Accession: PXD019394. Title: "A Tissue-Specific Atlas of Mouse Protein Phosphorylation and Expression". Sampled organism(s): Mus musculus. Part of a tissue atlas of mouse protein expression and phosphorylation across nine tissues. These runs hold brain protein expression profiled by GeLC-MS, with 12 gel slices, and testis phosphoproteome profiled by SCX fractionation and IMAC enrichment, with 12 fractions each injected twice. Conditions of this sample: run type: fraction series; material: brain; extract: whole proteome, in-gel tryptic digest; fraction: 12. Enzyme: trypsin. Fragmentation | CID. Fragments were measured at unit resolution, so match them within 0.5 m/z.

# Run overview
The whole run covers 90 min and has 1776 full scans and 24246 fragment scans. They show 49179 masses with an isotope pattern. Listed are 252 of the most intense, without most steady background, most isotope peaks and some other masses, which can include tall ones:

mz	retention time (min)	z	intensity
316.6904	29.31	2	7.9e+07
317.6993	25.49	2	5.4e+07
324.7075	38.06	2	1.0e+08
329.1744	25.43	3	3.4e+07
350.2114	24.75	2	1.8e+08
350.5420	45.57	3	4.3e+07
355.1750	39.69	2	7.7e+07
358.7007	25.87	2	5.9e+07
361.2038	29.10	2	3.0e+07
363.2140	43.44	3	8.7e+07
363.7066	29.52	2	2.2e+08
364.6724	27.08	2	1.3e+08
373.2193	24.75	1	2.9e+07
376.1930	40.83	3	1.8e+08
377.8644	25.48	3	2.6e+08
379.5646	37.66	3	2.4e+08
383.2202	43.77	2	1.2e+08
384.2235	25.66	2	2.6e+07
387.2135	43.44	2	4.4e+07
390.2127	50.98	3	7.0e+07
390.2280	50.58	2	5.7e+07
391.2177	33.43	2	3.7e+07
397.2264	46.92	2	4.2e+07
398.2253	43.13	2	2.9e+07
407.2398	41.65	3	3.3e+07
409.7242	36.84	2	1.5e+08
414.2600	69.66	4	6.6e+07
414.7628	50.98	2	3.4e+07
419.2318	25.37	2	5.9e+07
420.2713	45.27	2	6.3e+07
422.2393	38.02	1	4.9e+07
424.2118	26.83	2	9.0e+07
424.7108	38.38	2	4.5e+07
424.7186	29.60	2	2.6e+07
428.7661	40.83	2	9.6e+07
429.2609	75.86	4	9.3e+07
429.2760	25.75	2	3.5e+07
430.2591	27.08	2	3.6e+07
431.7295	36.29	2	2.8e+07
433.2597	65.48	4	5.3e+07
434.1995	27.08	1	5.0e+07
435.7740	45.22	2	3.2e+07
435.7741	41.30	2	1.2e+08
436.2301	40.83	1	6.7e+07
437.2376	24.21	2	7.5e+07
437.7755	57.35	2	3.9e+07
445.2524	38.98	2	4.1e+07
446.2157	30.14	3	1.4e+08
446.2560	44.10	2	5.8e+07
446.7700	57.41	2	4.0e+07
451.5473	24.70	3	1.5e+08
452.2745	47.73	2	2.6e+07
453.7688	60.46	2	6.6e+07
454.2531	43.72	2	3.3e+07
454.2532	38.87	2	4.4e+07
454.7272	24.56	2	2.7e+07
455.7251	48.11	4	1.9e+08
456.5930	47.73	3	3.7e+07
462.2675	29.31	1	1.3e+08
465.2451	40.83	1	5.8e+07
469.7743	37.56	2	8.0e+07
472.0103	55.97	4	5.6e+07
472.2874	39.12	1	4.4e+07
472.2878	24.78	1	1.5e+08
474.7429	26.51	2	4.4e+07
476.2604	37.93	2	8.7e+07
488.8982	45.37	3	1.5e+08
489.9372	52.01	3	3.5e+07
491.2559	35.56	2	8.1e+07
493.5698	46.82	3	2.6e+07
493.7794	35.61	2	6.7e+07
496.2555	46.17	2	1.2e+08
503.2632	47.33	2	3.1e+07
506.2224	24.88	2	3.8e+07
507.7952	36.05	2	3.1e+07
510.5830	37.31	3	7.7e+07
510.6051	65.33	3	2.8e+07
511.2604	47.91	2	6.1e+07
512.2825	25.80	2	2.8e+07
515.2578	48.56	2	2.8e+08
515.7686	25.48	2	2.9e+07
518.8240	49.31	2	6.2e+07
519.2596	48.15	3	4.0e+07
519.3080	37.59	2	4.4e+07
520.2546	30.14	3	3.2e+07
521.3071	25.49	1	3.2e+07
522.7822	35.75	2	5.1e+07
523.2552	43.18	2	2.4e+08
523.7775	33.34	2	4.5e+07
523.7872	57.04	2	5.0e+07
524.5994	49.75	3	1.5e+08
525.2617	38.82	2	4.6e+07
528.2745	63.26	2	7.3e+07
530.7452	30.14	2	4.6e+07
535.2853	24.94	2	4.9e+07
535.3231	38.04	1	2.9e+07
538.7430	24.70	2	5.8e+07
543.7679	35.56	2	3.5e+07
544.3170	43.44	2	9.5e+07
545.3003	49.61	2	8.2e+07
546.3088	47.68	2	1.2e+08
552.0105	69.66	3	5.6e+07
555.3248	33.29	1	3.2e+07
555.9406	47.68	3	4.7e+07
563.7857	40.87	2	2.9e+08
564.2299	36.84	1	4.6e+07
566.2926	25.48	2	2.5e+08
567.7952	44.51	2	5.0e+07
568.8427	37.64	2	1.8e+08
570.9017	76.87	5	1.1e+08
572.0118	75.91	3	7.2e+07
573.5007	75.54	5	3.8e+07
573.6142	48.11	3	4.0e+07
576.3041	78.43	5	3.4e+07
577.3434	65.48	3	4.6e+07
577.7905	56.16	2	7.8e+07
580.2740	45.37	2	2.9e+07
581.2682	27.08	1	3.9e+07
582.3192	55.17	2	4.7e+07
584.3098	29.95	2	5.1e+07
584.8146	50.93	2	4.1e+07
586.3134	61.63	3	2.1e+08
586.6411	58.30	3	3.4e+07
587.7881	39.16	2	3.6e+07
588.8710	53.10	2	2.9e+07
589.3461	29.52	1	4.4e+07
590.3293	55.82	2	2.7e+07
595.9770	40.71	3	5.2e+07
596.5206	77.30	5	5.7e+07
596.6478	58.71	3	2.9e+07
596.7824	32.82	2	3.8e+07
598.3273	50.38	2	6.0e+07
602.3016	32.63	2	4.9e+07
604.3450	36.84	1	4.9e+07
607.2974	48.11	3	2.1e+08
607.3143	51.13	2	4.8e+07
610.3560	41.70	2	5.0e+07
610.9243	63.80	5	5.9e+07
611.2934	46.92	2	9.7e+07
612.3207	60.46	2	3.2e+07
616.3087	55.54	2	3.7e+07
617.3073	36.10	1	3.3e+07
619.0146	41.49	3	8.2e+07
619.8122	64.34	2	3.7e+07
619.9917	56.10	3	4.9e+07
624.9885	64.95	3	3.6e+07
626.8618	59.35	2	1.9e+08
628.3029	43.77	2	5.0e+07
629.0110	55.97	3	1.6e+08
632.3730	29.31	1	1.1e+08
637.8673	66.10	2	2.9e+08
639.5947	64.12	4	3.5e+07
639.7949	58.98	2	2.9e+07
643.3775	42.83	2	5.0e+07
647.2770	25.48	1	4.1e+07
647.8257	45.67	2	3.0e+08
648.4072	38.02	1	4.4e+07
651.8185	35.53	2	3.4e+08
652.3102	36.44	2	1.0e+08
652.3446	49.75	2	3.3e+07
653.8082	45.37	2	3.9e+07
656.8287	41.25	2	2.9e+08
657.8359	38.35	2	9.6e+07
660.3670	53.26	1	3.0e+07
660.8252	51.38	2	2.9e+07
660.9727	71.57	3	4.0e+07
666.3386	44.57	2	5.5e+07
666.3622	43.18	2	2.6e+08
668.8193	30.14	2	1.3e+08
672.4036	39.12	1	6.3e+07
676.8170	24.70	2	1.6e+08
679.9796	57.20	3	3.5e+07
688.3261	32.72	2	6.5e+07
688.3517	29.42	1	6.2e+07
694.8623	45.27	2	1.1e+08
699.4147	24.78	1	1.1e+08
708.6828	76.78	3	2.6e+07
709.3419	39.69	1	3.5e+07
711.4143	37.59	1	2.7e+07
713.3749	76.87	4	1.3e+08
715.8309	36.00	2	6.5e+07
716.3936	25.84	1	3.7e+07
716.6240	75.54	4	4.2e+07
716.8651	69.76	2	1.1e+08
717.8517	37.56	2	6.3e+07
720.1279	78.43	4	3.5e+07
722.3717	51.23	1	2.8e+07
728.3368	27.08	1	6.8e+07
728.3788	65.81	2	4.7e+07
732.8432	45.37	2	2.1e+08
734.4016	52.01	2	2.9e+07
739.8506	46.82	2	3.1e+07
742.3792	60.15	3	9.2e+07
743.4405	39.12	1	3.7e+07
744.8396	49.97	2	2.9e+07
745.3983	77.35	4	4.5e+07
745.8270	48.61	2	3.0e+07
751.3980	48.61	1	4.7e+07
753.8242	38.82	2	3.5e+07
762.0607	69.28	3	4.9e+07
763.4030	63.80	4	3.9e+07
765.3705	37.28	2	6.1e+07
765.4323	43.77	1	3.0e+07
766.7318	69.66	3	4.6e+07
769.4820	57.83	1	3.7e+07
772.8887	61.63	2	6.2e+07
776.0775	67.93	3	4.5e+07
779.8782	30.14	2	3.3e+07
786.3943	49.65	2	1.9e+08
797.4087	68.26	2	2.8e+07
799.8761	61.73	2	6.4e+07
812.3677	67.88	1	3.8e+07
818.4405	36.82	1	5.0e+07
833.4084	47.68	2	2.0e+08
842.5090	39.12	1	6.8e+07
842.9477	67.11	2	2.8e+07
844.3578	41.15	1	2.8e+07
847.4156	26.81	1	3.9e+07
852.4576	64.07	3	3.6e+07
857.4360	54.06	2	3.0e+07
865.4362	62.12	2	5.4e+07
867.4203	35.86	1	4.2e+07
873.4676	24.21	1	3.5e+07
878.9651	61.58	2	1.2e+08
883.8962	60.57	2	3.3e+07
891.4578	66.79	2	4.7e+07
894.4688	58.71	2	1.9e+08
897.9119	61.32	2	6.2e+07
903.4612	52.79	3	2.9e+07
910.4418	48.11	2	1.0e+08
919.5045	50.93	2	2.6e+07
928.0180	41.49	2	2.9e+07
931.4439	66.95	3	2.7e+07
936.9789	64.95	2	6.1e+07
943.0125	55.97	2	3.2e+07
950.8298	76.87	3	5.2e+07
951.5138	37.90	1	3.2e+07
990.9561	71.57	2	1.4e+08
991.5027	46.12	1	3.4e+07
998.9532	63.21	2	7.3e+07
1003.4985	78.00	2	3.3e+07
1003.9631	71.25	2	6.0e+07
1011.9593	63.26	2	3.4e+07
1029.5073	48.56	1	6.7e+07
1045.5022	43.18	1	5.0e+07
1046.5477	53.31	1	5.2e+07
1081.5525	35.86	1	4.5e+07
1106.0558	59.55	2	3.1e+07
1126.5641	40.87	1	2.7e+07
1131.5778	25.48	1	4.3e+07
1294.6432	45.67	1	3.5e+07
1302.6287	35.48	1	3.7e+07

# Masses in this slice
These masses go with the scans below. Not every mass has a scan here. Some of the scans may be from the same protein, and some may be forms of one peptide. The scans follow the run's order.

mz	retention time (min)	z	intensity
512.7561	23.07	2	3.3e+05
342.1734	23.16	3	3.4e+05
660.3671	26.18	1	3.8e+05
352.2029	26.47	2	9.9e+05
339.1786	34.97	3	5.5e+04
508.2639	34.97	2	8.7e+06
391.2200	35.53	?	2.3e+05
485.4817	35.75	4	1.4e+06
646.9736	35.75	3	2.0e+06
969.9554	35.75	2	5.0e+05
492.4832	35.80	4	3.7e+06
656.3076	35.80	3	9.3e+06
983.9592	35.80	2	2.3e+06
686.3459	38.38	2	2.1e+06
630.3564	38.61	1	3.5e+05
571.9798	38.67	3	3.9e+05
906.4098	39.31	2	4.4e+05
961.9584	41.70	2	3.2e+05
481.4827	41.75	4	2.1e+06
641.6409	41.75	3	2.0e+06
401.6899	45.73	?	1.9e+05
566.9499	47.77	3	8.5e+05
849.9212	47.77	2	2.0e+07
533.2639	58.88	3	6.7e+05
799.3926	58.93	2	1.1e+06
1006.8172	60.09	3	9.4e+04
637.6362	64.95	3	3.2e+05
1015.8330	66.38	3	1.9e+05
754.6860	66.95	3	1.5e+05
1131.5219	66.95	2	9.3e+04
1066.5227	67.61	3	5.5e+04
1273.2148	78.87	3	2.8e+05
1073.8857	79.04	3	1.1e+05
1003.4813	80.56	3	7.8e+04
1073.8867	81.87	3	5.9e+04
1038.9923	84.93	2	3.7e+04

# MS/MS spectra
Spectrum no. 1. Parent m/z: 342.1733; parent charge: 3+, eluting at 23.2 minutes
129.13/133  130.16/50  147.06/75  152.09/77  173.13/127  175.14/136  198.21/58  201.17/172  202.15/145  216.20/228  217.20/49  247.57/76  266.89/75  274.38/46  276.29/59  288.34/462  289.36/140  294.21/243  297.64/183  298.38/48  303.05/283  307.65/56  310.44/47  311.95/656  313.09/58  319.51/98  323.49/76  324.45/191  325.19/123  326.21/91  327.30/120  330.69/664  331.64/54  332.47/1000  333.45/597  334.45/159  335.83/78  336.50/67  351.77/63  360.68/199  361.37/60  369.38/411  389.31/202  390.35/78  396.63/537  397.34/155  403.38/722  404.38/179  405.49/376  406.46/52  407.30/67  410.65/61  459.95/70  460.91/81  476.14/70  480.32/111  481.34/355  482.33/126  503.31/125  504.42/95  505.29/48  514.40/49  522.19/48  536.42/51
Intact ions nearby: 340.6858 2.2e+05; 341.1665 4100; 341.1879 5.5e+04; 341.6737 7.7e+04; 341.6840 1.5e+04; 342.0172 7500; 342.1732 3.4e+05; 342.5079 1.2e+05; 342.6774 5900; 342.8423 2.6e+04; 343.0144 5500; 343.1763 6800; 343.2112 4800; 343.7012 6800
Ions assigned:
175.14  y1
288.34  y2
403.38  y3
405.49  y6^2
216.20  b2
311.95  b5^2
369.38  b6^2
198.21  b2-H2O
404.38  y3 isotope
Candidate peptides:
1. SKYNEDIR [confident]
Source protein: Mitochondrial fission 1 protein (Fis1, Q9CQ92)

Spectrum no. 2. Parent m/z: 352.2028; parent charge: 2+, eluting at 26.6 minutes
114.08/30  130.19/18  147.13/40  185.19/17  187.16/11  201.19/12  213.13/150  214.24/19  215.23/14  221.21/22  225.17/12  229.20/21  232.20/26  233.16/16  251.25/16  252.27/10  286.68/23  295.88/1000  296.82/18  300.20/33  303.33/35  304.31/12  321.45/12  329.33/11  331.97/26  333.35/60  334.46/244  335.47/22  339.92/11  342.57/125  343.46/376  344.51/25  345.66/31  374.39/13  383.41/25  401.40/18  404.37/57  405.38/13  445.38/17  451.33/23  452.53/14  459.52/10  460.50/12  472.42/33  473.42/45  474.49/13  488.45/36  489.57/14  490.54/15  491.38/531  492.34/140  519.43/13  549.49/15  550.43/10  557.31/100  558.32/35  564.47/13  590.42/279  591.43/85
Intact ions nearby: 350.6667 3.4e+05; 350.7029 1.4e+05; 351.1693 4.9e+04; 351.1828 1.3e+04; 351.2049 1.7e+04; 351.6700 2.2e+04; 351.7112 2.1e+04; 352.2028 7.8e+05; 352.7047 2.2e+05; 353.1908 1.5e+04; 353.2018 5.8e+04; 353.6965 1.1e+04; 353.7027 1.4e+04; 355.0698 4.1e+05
Ions assigned:
147.13  y1
303.33  y3
404.37  y4
491.38  y5
590.42  y6
295.88  y6^2
114.08  b1
213.13  b2
300.20  b3
557.31  b6
229.20  y2-NH3
343.46  prec-H2O^2
405.38  y4 isotope
492.34  y5 isotope
558.32  b6 isotope
591.43  y6 isotope
Candidate peptides:
1. (+42.01)-AVSTGVK [leaning]
Source protein: Ubiquitin-conjugating enzyme E2 variant 2 (Ube2v2, Q9D2M8), if the peptide is right

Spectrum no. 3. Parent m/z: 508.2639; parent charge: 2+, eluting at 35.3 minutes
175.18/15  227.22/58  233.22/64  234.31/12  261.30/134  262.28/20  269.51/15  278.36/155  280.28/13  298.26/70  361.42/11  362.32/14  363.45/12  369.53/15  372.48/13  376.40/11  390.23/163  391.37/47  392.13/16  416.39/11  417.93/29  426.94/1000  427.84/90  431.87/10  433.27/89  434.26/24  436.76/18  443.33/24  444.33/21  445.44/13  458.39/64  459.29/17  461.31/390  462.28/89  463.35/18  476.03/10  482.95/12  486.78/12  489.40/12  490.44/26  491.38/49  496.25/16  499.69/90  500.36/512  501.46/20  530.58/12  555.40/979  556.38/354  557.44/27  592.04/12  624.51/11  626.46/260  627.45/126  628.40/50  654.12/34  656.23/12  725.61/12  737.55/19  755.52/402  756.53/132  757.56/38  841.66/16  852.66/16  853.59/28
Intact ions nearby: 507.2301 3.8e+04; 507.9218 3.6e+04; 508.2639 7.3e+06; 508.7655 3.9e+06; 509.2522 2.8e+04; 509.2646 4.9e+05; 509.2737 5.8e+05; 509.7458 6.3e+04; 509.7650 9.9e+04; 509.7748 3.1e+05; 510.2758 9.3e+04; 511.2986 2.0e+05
Ions assigned:
458.39  y4
555.40  y5
278.36  y5^2
626.46  y6
755.52  y7
426.94  y8^2
261.30  b2
390.23  b3
461.31  b4
417.93  y8-H2O^2
443.33  b4-H2O
233.22  a2
433.27  a4
499.69  prec-H2O^2
391.37  b3 isotope
459.29  y4 isotope
462.28  b4 isotope
556.38  y5 isotope
627.45  y6 isotope
756.53  y7 isotope
Candidate peptides:
1. YPEAPPSVR [confident]
Source protein: Ubiquitin-conjugating enzyme E2 variant 2 (Ube2v2, Q9D2M8) (or a close relative)

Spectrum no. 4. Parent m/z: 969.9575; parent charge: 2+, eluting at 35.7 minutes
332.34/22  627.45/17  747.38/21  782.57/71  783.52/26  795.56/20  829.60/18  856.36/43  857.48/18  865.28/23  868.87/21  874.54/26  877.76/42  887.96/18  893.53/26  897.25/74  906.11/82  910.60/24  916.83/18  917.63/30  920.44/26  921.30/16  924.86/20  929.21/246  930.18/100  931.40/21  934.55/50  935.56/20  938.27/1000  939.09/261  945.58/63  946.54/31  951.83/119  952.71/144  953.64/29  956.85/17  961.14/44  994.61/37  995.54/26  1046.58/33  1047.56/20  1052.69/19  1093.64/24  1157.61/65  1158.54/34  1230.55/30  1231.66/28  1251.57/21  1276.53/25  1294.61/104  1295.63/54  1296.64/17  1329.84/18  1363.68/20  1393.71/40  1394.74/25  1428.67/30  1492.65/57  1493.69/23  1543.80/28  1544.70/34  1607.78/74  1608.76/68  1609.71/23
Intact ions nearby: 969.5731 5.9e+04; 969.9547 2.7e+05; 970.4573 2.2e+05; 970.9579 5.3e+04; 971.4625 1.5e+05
Ions assigned:
332.34  y3
893.53  y8
994.61  y9
1157.61  y10
1294.61  y11
1393.71  y12
782.57  b7
945.58  b8
1046.58  b9
1363.68  b12
1492.65  b13
1607.78  b14
1276.53  y11-H2O
627.45  b6-H2O
961.14  prec-H2O^2
783.52  b7 isotope
946.54  b8 isotope
995.54  y9 isotope
1047.56  b9 isotope
1158.54  y10 isotope
1295.63  y11 isotope
1394.74  y12 isotope
1493.69  b13 isotope
1608.76  b14 isotope
Candidate peptides:
1. GQTC(+57.02)VVHYTGM(+15.99)LEDGKK [confident]
Source protein: Peptidyl-prolyl cis-trans isomerase FKBP1A (Fkbp1a, P26883)

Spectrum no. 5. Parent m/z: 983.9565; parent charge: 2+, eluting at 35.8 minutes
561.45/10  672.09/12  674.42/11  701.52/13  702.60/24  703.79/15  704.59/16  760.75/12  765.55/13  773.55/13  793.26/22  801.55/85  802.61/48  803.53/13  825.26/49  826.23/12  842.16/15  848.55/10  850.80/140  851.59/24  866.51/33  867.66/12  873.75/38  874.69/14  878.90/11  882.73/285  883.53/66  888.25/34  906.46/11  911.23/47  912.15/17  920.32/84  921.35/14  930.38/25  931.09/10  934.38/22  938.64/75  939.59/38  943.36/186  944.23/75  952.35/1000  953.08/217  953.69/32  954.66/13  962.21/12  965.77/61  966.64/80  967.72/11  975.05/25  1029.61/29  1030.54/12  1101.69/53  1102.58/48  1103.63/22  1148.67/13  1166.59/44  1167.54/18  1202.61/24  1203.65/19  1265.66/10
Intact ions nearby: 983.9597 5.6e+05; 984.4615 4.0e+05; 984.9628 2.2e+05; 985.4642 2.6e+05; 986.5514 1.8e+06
Ions assigned:
866.51  y8
1029.61  y9
1166.59  y10
702.60  b6
801.55  b7
938.64  b8
1101.69  b9
1202.61  b10
882.73  b15^2
975.05  prec-H2O^2
802.61  b7 isotope
867.66  y8 isotope
939.59  b8 isotope
1030.54  y9 isotope
1167.54  y10 isotope
1203.65  b10 isotope
Candidate peptides:
1. RGQTC(+57.02)VVHYTGM(+15.99)LEDGK [confident]
Source protein: Peptidyl-prolyl cis-trans isomerase FKBP1A (Fkbp1a, P26883)

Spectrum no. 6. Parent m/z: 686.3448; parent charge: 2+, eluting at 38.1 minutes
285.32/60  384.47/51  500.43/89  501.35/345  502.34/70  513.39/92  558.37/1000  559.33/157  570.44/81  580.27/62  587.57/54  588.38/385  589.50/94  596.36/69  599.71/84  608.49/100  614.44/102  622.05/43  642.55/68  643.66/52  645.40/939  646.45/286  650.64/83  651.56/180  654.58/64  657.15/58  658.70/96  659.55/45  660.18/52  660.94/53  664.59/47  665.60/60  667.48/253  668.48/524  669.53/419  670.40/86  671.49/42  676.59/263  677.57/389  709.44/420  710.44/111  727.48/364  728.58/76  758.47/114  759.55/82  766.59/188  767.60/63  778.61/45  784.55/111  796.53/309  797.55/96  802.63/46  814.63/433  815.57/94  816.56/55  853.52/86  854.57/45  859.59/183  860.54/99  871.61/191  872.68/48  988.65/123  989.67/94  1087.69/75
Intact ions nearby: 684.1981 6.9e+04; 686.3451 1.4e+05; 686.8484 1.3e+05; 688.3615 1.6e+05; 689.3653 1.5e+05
Ions assigned:
558.37  y5
645.40  y6
758.47  y7
859.59  y8
988.65  y9
1087.69  y10
608.49  y11^2
285.32  b3
384.47  b4
513.39  b5
614.44  b6
727.48  b7
814.63  b8
596.36  b6-H2O
709.44  b7-H2O
796.53  b8-H2O
677.57  prec-H2O^2
559.33  y5 isotope
646.45  y6 isotope
728.58  b7 isotope
815.57  b8 isotope
860.54  y8 isotope
989.67  y9 isotope
Candidate peptides:
1. GVQVETISPGD(+57.02)GR [leaning]
Source protein: Peptidyl-prolyl cis-trans isomerase FKBP1A (Fkbp1a, P26883), if the peptide is right

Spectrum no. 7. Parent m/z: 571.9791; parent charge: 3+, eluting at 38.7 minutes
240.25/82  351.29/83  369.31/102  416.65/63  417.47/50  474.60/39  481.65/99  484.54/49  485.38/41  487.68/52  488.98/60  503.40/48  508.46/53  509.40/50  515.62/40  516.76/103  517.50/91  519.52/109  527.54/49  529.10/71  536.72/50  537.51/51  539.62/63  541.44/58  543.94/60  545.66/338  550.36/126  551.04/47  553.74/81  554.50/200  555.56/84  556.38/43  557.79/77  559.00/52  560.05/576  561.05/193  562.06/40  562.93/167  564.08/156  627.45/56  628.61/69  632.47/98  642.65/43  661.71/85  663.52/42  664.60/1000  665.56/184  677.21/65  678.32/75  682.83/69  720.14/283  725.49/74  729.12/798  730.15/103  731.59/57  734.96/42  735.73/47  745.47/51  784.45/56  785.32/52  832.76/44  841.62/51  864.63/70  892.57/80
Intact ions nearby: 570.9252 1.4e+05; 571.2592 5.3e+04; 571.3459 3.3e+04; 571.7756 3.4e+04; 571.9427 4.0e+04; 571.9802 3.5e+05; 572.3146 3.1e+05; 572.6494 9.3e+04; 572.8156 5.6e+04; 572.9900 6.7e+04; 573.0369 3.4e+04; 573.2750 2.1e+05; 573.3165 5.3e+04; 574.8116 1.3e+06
Ions assigned:
503.40  y4
632.47  y5
481.65  y8^2
516.76  y9^2
664.60  y12^2
729.12  y13^2
240.25  b2-H2O
720.14  y13-H2O^2 or b13^2
Candidate peptides:
1. EKEPVVAETVEEVKK [confident]
Source protein: Large ribosomal subunit protein mL50 (Mrpl50, Q8VDT9)

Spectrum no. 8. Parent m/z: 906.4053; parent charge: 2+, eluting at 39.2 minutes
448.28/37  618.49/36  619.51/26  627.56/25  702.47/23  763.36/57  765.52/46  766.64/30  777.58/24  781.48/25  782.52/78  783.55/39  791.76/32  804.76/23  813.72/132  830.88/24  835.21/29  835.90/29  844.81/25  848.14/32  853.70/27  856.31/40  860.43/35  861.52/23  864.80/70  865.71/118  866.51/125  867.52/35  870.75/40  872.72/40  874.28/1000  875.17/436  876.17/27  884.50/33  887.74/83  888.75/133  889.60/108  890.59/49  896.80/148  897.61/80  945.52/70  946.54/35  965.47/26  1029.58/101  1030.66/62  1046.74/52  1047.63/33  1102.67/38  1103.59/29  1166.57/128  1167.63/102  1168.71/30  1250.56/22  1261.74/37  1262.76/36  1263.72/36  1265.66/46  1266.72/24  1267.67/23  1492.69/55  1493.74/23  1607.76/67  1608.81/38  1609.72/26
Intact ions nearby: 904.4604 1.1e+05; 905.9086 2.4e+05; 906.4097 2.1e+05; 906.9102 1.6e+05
Ions assigned:
448.28  y4
866.51  y8
1029.58  y9
1166.57  y10
1265.66  y11
813.72  y14^2
782.52  b7
945.52  b8
1103.59  b10
1250.56  b11
1492.69  b13
896.80  prec-H2O^2
783.55  b7 isotope
867.52  y8 isotope
946.54  b8 isotope
1030.66  y9 isotope
1167.63  y10 isotope
1266.72  y11 isotope
1493.74  b13 isotope
Candidate peptides:
1. GQTC(+57.02)VVHYTGM(+15.99)LEDGK as its M+1 isotope [fairly confident]
Source protein: Peptidyl-prolyl cis-trans isomerase FKBP1A (Fkbp1a, P26883)

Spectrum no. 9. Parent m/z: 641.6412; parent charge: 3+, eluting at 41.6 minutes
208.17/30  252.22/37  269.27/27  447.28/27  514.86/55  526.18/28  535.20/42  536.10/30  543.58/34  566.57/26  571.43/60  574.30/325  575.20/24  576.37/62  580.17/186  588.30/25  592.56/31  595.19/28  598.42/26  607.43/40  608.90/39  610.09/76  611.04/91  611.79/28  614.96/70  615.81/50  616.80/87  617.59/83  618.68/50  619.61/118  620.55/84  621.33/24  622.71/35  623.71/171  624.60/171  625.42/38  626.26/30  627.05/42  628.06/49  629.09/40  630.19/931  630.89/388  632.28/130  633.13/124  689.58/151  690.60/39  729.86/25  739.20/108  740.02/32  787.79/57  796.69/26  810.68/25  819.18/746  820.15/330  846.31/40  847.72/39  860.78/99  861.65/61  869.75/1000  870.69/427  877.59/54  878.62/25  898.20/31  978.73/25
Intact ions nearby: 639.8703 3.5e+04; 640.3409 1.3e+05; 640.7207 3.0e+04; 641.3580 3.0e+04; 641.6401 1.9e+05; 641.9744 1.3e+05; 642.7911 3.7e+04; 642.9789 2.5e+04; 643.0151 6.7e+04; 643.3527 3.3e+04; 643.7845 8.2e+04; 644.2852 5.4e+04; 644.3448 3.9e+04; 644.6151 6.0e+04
Ions assigned:
576.37  y5
877.59  y8
571.43  y10^2
819.18  y14^2
869.75  y15^2
580.17  y15^3
630.89  y11-H2O^2
616.80  y16-H2O^3
269.27  b3-H2O
689.58  y12^2 or y6
739.20  y13^2 or b13^2
860.78  y15-H2O^2 or y15-NH3^2
878.62  y8 isotope
Candidate peptides:
1. GQTC(+57.02)VVHYTGMLEDGKK [confident]
Source protein: Peptidyl-prolyl cis-trans isomerase FKBP1A (Fkbp1a, P26883)

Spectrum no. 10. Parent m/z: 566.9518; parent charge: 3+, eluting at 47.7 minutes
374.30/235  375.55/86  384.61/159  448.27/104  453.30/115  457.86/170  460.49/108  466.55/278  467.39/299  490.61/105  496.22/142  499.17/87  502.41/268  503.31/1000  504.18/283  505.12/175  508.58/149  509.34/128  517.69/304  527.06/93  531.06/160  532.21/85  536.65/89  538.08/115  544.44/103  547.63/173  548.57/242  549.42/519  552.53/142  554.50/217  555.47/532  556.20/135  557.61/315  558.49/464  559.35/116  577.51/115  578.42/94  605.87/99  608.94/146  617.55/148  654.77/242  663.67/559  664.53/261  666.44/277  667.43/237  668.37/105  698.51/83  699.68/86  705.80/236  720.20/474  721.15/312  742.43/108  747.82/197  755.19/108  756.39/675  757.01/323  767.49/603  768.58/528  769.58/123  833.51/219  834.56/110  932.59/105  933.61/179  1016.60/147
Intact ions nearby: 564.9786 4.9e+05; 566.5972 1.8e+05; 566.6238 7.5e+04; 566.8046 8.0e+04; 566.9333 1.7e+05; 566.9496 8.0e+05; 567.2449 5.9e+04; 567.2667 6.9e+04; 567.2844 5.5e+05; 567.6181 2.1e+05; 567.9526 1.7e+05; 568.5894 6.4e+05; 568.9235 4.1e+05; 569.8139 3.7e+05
Ions assigned:
666.44  y6
767.49  y7
663.67  y12^2
374.30  b5
833.51  b9
932.59  b10
517.69  b11^2
617.55  b13^2
549.42  y5-H2O
453.30  b6-H2O
834.56  b9 isotope
Candidate peptides:
1. STGGAPTFNVTVTM(+15.99)TAK [fairly confident]
Source protein: Profilin-1 (Pfn1, P62962)

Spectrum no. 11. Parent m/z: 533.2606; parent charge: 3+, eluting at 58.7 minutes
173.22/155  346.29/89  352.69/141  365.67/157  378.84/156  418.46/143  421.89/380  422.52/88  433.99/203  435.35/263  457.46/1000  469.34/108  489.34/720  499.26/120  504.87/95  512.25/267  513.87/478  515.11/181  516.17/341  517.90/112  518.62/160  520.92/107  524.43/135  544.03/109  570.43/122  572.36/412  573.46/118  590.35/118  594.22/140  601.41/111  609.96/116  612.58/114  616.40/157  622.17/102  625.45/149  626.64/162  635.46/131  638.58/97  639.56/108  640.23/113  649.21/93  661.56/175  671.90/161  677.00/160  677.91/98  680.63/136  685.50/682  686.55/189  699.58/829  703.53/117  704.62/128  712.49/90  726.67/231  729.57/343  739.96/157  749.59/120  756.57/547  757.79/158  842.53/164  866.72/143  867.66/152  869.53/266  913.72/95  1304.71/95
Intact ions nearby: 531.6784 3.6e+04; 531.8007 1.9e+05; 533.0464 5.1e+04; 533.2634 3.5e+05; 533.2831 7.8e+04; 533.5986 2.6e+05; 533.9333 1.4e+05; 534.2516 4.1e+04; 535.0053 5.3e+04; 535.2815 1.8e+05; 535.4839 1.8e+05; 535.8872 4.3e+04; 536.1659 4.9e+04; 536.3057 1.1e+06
Ions assigned:
572.36  y4
685.50  y5
756.57  y6
378.84  y6^2
869.53  y7
435.35  y7^2
499.26  y8^2
570.43  y10^2
699.58  y12^2
601.41  b6
729.57  b7
365.67  b7^2
842.53  b8
421.89  b8^2
913.72  b9
513.87  b10^2
1304.71  b12
726.67  b13^2
173.22  a2
457.46  y3 or b9^2
573.46  y4 isotope
686.55  y5 isotope
Candidate peptides:
1. TVEEAAQLALDYM(+15.99)K [fairly confident]
Source protein: Isoaspartyl peptidase/L-asparaginase (Asrgl1, Q8C0M9)

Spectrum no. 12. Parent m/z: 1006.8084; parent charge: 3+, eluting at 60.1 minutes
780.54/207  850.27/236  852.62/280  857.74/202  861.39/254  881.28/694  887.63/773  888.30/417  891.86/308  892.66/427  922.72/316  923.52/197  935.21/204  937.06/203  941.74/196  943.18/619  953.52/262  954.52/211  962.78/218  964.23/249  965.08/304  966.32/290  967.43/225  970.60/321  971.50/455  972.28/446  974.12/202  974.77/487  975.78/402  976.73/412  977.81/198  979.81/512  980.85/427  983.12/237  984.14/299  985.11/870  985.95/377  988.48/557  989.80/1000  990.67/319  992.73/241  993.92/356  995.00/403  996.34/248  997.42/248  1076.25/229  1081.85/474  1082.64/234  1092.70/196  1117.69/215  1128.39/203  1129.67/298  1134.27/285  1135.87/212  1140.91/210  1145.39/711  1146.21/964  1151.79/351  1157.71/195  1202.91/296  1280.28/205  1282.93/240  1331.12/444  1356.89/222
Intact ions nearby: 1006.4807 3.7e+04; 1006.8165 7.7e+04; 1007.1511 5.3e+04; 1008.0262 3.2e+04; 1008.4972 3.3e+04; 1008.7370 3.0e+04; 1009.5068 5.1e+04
Ions assigned:
1129.67  y11
1356.89  y14
850.27  y17^2
943.18  y19^2
1081.85  y22^2
1145.39  y24^2
1331.12  y27^2
971.50  b11
1280.28  b27^2
Candidate peptides:
1. VGDSPC(+57.02)IGAGGYADN(+0.98)NLGAVSTTGHGESILK [doubtful]
2. VGDSPC(+57.02)IGAGGYADNN(+0.98)LGAVSTTGHGESILK [doubtful]
These differ only in where the modification sits.
Source protein: Isoaspartyl peptidase/L-asparaginase (Asrgl1, Q8C0M9), if the peptide is right

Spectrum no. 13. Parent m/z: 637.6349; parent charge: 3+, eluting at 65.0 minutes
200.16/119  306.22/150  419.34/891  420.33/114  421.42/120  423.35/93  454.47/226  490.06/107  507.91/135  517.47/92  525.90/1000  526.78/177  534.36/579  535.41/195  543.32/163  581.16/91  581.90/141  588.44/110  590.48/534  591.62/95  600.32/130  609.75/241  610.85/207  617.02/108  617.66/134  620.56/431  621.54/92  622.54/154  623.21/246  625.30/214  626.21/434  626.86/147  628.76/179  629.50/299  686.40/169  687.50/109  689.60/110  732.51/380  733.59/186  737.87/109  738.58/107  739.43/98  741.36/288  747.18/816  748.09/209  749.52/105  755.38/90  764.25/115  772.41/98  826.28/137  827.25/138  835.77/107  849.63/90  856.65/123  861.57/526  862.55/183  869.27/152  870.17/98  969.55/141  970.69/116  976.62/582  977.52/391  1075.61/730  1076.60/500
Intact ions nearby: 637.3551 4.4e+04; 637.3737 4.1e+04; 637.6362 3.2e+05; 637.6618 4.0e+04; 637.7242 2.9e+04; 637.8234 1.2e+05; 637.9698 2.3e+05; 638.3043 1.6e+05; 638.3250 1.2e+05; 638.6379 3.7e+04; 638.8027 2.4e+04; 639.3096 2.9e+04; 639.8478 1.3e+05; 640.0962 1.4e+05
Ions assigned: no ion series assigned
Candidate peptides: unknown

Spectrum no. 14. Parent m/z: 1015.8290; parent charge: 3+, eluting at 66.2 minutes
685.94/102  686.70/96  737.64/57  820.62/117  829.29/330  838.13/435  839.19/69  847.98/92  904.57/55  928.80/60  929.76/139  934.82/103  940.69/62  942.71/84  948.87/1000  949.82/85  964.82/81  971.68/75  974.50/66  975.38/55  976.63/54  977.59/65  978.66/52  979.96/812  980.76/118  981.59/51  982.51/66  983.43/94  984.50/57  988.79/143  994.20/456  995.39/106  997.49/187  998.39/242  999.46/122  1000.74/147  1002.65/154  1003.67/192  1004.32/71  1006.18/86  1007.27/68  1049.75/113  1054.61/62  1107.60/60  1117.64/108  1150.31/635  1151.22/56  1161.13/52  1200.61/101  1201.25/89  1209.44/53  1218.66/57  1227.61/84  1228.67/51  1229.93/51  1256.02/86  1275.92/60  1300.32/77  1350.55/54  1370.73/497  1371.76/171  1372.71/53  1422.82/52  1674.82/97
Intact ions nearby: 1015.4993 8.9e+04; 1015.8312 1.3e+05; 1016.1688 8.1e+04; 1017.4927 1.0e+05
Ions assigned:
929.76  y9
1117.64  y11
1370.73  y14
685.94  y14^2
847.98  y17^2
904.57  y18^2
1150.31  y22^2
1200.61  y23^2
1300.32  y25^2
948.87  y27^3
1350.55  b12
1674.82  b15
838.13  b15^2
1227.61  b24^2
1006.18  b19-H2O^2
1049.75  b20-H2O^2
1218.66  b24-H2O^2
829.29  b15-H2O^2 or b15-NH3^2
964.82  b18^2 or y19-NH3^2
1371.76  y14 isotope
Candidate peptides:
1. NSPM(+15.99)AQTPPC(+57.02)HLPNIPGVTSPGALIEDSK as its M+1 isotope [leaning]
Source protein: Eukaryotic translation initiation factor 4E-binding protein 2 (Eif4ebp2, P70445), if the peptide is right

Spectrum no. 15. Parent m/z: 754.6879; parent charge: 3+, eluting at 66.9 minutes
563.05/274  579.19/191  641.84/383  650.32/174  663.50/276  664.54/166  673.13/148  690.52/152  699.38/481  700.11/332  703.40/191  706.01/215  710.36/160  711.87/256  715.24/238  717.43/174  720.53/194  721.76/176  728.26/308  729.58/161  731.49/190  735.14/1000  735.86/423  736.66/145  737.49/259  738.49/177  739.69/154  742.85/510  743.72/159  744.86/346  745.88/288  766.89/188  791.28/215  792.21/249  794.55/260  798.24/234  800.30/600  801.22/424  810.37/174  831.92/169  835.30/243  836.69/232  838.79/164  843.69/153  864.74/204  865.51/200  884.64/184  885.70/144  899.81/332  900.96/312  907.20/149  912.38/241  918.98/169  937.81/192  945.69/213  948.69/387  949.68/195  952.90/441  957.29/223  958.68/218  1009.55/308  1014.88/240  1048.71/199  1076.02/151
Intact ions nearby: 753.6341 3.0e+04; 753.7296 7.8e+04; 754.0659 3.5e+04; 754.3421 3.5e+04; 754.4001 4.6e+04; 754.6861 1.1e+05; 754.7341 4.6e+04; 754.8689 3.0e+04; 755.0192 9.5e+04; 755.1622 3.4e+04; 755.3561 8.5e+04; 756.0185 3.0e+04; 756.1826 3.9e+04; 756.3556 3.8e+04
Ions assigned:
579.19  y5
650.32  y6
563.05  y10^2
641.84  y12^2
699.38  y13^2
735.14  y14^2
800.30  y15^2
948.69  b18^2
Candidate peptides:
1. AYIDSLMADGTC(+57.02)QDAAIVGYK [confident]
Source protein: Profilin-1 (Pfn1, P62962)

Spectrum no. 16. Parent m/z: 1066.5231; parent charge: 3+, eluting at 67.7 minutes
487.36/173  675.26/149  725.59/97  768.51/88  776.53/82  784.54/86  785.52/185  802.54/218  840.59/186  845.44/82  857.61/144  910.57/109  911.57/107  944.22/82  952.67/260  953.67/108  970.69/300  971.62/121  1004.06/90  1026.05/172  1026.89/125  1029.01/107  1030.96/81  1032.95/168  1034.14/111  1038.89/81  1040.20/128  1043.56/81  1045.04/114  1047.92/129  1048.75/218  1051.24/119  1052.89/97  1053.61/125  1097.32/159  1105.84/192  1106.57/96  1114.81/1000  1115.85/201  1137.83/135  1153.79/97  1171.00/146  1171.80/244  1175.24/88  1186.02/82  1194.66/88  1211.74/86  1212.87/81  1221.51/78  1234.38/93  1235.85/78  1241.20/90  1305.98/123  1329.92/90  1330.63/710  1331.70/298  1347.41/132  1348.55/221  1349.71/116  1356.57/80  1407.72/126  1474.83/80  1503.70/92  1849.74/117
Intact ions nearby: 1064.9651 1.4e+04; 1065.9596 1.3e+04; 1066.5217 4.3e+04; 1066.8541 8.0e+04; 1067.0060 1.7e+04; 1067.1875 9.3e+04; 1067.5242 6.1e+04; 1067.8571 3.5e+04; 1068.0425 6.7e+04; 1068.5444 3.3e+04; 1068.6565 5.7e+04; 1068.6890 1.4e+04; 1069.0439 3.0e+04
Ions assigned:
487.36  y5
776.53  y8
1137.83  y11
1194.66  y12
675.26  y14^2
725.59  y15^2
1114.81  y21^2
857.61  b9
970.69  b10
1211.74  b23^2
1305.98  b25^2
1356.57  b26^2
1105.84  y21-H2O^2
840.59  b9-NH3
952.67  b10-H2O
1347.41  b26-H2O^2
971.62  b10 isotope
Candidate peptides:
1. TVAISDAAQLPQDYC(+71.04)TTPGGTLFSTTPGGTR [doubtful]
Source protein: Eukaryotic translation initiation factor 4E-binding protein 2 (Eif4ebp2, P70445), if the peptide is right

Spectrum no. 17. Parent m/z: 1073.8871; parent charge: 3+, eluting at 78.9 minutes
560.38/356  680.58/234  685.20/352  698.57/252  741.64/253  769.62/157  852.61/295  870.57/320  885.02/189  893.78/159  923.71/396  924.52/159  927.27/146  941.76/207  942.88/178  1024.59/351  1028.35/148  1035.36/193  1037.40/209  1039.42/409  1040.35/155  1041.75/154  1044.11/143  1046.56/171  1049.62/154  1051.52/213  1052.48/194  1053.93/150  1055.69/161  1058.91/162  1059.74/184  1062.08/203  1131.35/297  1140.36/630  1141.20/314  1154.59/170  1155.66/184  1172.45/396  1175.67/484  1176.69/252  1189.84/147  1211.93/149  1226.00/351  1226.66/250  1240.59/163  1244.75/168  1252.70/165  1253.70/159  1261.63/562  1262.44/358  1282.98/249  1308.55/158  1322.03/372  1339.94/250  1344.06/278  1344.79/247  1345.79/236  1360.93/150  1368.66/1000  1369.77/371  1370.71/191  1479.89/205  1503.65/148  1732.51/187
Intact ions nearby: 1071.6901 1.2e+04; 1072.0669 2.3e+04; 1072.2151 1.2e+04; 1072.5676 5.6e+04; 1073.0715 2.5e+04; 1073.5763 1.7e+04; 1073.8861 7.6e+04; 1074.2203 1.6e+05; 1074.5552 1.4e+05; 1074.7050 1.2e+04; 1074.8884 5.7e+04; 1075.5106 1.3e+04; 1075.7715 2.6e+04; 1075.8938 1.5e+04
Ions assigned:
560.38  y5
1172.45  y10
1368.66  y12
685.20  y12^2
1140.36  y21^2
1175.67  y22^2
1226.00  y23^2
1261.63  y24^2
1339.94  y26^2
698.57  b7
769.62  b8
870.57  b9
1479.89  b15
1024.59  b21^2
1154.59  y10-H2O
1252.70  y24-H2O^2
852.61  b9-H2O
1189.84  b24-H2O^2
1322.03  b26-H2O^2
1369.77  y12 isotope
Candidate peptides:
1. EVTVLGVATAPTQVLSN(+0.98)GIPVSNFTYSPDNK [leaning]
Source protein: Lysosomal alpha-glucosidase (Gaa, P70699), if the peptide is right

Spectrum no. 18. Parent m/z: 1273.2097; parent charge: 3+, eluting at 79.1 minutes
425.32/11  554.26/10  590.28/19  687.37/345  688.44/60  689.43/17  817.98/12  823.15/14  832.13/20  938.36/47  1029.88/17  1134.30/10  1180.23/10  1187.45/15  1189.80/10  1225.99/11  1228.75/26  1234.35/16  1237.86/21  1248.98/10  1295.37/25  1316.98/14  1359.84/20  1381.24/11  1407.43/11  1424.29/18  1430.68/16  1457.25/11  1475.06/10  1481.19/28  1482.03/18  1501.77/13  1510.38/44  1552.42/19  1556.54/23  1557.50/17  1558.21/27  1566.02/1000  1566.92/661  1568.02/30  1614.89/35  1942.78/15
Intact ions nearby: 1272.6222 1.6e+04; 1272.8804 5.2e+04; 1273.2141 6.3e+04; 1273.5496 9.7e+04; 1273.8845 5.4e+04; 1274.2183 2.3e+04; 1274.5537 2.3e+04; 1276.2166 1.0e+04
Ions assigned:
687.37  y6
1228.75  y11
832.13  b14^2
938.36  b16^2
1481.19  b25^2
1566.02  b27^2
1614.89  b28^2
688.44  y6 isotope
Candidate peptides:
1. FWHDSDAVLGHFSYPDPSQ(+0.98)WTDEELGIPPDDED [tentative]
Source protein: NADH dehydrogenase [ubiquinone] 1 beta subcomplex subunit 2, mitochondrial (Ndufb2, Q9CPU2), if the peptide is right

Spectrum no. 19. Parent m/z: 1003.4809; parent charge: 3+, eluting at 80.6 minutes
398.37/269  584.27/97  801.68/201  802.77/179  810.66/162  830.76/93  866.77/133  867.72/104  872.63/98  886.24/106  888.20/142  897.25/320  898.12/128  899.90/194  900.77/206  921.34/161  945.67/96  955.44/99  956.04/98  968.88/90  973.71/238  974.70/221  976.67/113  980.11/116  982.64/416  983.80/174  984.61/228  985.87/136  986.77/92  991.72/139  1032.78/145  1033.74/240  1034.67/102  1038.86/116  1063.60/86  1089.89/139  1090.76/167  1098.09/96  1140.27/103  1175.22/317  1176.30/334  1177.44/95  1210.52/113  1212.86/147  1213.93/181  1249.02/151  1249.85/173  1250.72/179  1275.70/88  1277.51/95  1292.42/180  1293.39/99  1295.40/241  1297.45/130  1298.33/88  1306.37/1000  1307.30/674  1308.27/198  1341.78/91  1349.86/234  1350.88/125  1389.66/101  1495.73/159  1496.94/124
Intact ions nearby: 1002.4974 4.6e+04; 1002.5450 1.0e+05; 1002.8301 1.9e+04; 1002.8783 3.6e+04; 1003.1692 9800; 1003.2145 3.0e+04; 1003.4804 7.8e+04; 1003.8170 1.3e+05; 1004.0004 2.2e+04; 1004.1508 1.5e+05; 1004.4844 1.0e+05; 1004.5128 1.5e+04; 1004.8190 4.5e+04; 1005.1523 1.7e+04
Ions assigned:
398.37  y4
1063.60  y9
1210.52  y10
955.44  y16^2
1033.74  y18^2
1089.89  y19^2
584.27  b5
899.90  b16^2
973.71  b17^2
1176.30  b20^2
1249.85  b21^2
1306.37  b22^2
1389.66  y12-NH3
Candidate peptides:
1. (+42.01)-SGSFYFVIVGHHDNPVFEM(+15.99)EFLPPGK [fairly confident]
Source protein: Trafficking protein particle complex subunit 2 (Trappc2, Q9CQP2)

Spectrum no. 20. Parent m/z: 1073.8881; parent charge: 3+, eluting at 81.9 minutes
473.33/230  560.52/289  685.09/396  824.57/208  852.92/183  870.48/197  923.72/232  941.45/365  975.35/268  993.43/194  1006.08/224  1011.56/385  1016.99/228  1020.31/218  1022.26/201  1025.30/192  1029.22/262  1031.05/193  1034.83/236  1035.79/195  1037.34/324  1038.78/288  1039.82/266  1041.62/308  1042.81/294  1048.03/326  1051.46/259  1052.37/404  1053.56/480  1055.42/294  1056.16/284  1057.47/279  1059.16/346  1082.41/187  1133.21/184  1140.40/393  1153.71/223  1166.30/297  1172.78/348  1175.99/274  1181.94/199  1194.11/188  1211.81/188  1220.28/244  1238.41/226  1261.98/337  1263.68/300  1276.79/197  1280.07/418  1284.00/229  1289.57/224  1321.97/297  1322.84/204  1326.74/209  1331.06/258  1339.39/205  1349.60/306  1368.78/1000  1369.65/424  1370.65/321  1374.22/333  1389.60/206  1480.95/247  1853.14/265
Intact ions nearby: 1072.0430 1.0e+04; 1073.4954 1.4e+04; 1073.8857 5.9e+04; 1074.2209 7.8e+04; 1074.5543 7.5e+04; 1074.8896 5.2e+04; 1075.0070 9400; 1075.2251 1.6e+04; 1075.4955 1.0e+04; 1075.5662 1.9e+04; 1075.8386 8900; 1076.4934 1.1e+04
Ions assigned:
473.33  y4
560.52  y5
824.57  y7
1172.78  y10
1368.78  y12
685.09  y12^2
1140.40  y21^2
1175.99  y22^2
1261.98  y24^2
941.45  b10
1038.78  b11
975.35  b20^2
1374.22  b27^2
923.72  b10-H2O
1059.16  b22-H2O^2
1321.97  b26-H2O^2
1331.06  b26^2 or y26-H2O^2
1369.65  y12 isotope
Candidate peptides:
1. EVTVLGVATAPTQVLSN(+0.98)GIPVSNFTYSPDNK [tentative]
2. EVTVLGVATAPTQ(+0.98)VLSNGIPVSNFTYSPDNK [doubtful]
3. EVTVLGVATAPTQVLSNGIPVSN(+0.98)FTYSPDNK [doubtful]
These differ only in where the modification sits.
Source protein: Lysosomal alpha-glucosidase (Gaa, P70699)

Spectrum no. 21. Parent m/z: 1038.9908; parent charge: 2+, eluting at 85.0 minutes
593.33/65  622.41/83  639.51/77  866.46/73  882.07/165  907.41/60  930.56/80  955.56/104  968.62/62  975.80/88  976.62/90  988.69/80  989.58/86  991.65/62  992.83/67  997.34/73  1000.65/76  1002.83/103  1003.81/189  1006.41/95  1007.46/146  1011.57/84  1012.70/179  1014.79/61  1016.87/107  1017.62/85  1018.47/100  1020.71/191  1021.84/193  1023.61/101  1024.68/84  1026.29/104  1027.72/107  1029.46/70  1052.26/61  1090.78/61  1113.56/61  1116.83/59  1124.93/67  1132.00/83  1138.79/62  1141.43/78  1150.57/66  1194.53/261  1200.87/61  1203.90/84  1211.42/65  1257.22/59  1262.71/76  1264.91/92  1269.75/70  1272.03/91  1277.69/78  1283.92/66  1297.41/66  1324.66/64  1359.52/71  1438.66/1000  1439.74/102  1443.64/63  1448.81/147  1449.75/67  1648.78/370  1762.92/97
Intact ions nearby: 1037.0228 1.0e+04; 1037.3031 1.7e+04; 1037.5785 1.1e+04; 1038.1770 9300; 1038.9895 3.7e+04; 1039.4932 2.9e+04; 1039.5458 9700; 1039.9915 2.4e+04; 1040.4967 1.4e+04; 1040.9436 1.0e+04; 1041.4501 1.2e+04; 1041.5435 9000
Ions assigned:
593.33  y5
968.62  y8
1194.53  y10
1438.66  y12
1648.78  y14
1762.92  y15
882.07  y15^2
639.51  b5
1324.66  y11-NH3
622.41  b5-NH3
866.46  b7-NH3
1439.74  y12 isotope
Candidate peptides:
1. WQNPIPFPELFDGEMEK [fairly confident]
Source protein: Cxx1c protein (Rtl8c, Q9D6I0)

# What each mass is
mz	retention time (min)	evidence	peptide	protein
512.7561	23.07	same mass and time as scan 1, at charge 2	SKYNEDIR	Fis1
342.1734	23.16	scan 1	SKYNEDIR	Fis1
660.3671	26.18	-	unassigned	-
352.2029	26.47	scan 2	(+42.01)-AVSTGVK (uncertain)	Ube2v2, if the peptide is right
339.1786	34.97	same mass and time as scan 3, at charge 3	YPEAPPSVR	Ube2v2 (or a close relative)
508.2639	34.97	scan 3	YPEAPPSVR	Ube2v2 (or a close relative)
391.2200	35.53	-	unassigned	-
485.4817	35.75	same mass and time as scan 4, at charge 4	GQTC(+57.02)VVHYTGM(+15.99)LEDGKK	Fkbp1a
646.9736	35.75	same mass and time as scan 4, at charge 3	GQTC(+57.02)VVHYTGM(+15.99)LEDGKK	Fkbp1a
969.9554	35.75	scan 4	GQTC(+57.02)VVHYTGM(+15.99)LEDGKK	Fkbp1a
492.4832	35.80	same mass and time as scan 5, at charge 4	RGQTC(+57.02)VVHYTGM(+15.99)LEDGK	Fkbp1a
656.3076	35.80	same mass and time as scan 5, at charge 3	RGQTC(+57.02)VVHYTGM(+15.99)LEDGK	Fkbp1a
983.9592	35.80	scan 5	RGQTC(+57.02)VVHYTGM(+15.99)LEDGK	Fkbp1a
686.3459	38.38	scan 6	GVQVETISPGD(+57.02)GR (uncertain)	Fkbp1a, if the peptide is right
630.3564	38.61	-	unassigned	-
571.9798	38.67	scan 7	EKEPVVAETVEEVKK	Mrpl50
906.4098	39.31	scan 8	GQTC(+57.02)VVHYTGM(+15.99)LEDGK as its M+1 isotope	Fkbp1a
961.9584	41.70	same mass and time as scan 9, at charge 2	GQTC(+57.02)VVHYTGMLEDGKK	Fkbp1a
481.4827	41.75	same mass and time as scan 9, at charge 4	GQTC(+57.02)VVHYTGMLEDGKK	Fkbp1a
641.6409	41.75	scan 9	GQTC(+57.02)VVHYTGMLEDGKK	Fkbp1a
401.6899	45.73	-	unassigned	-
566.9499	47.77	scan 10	STGGAPTFNVTVTM(+15.99)TAK	Pfn1
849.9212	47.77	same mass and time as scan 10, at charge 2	STGGAPTFNVTVTM(+15.99)TAK	Pfn1
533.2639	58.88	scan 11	TVEEAAQLALDYM(+15.99)K	Asrgl1
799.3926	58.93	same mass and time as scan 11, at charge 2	TVEEAAQLALDYM(+15.99)K	Asrgl1
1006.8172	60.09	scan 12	VGDSPC(+57.02)IGAGGYADN(+0.98)NLGAVSTTGHGESILK (only a guess)	Asrgl1, if the peptide is right
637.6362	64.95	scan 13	unassigned	-
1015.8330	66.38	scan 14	NSPM(+15.99)AQTPPC(+57.02)HLPNIPGVTSPGALIEDSK as its M+1 isotope (uncertain)	Eif4ebp2, if the peptide is right
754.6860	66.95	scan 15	AYIDSLMADGTC(+57.02)QDAAIVGYK	Pfn1
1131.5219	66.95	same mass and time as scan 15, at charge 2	AYIDSLMADGTC(+57.02)QDAAIVGYK	Pfn1
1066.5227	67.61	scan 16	TVAISDAAQLPQDYC(+71.04)TTPGGTLFSTTPGGTR (only a guess)	Eif4ebp2, if the peptide is right
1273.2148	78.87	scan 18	FWHDSDAVLGHFSYPDPSQ(+0.98)WTDEELGIPPDDED (only a guess)	Ndufb2, if the peptide is right
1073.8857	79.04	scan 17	EVTVLGVATAPTQVLSN(+0.98)GIPVSNFTYSPDNK (uncertain)	Gaa, if the peptide is right
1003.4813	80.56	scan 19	(+42.01)-SGSFYFVIVGHHDNPVFEM(+15.99)EFLPPGK	Trappc2
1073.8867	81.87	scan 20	EVTVLGVATAPTQVLSN(+0.98)GIPVSNFTYSPDNK (site uncertain)	Gaa
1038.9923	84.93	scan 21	WQNPIPFPELFDGEMEK	Rtl8c

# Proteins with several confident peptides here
- Scans 4, 5, 8 and 9: 3 peptides of Peptidyl-prolyl cis-trans isomerase FKBP1A (Fkbp1a, P26883). These scans cover residues 19-36 of its 108 residues. Scan 6 may belong here too.
- Scans 10 and 15: 2 peptides of Profilin-1 (Pfn1, P62962). These scans cover residues 6-26 and 92-108 of its 140 residues.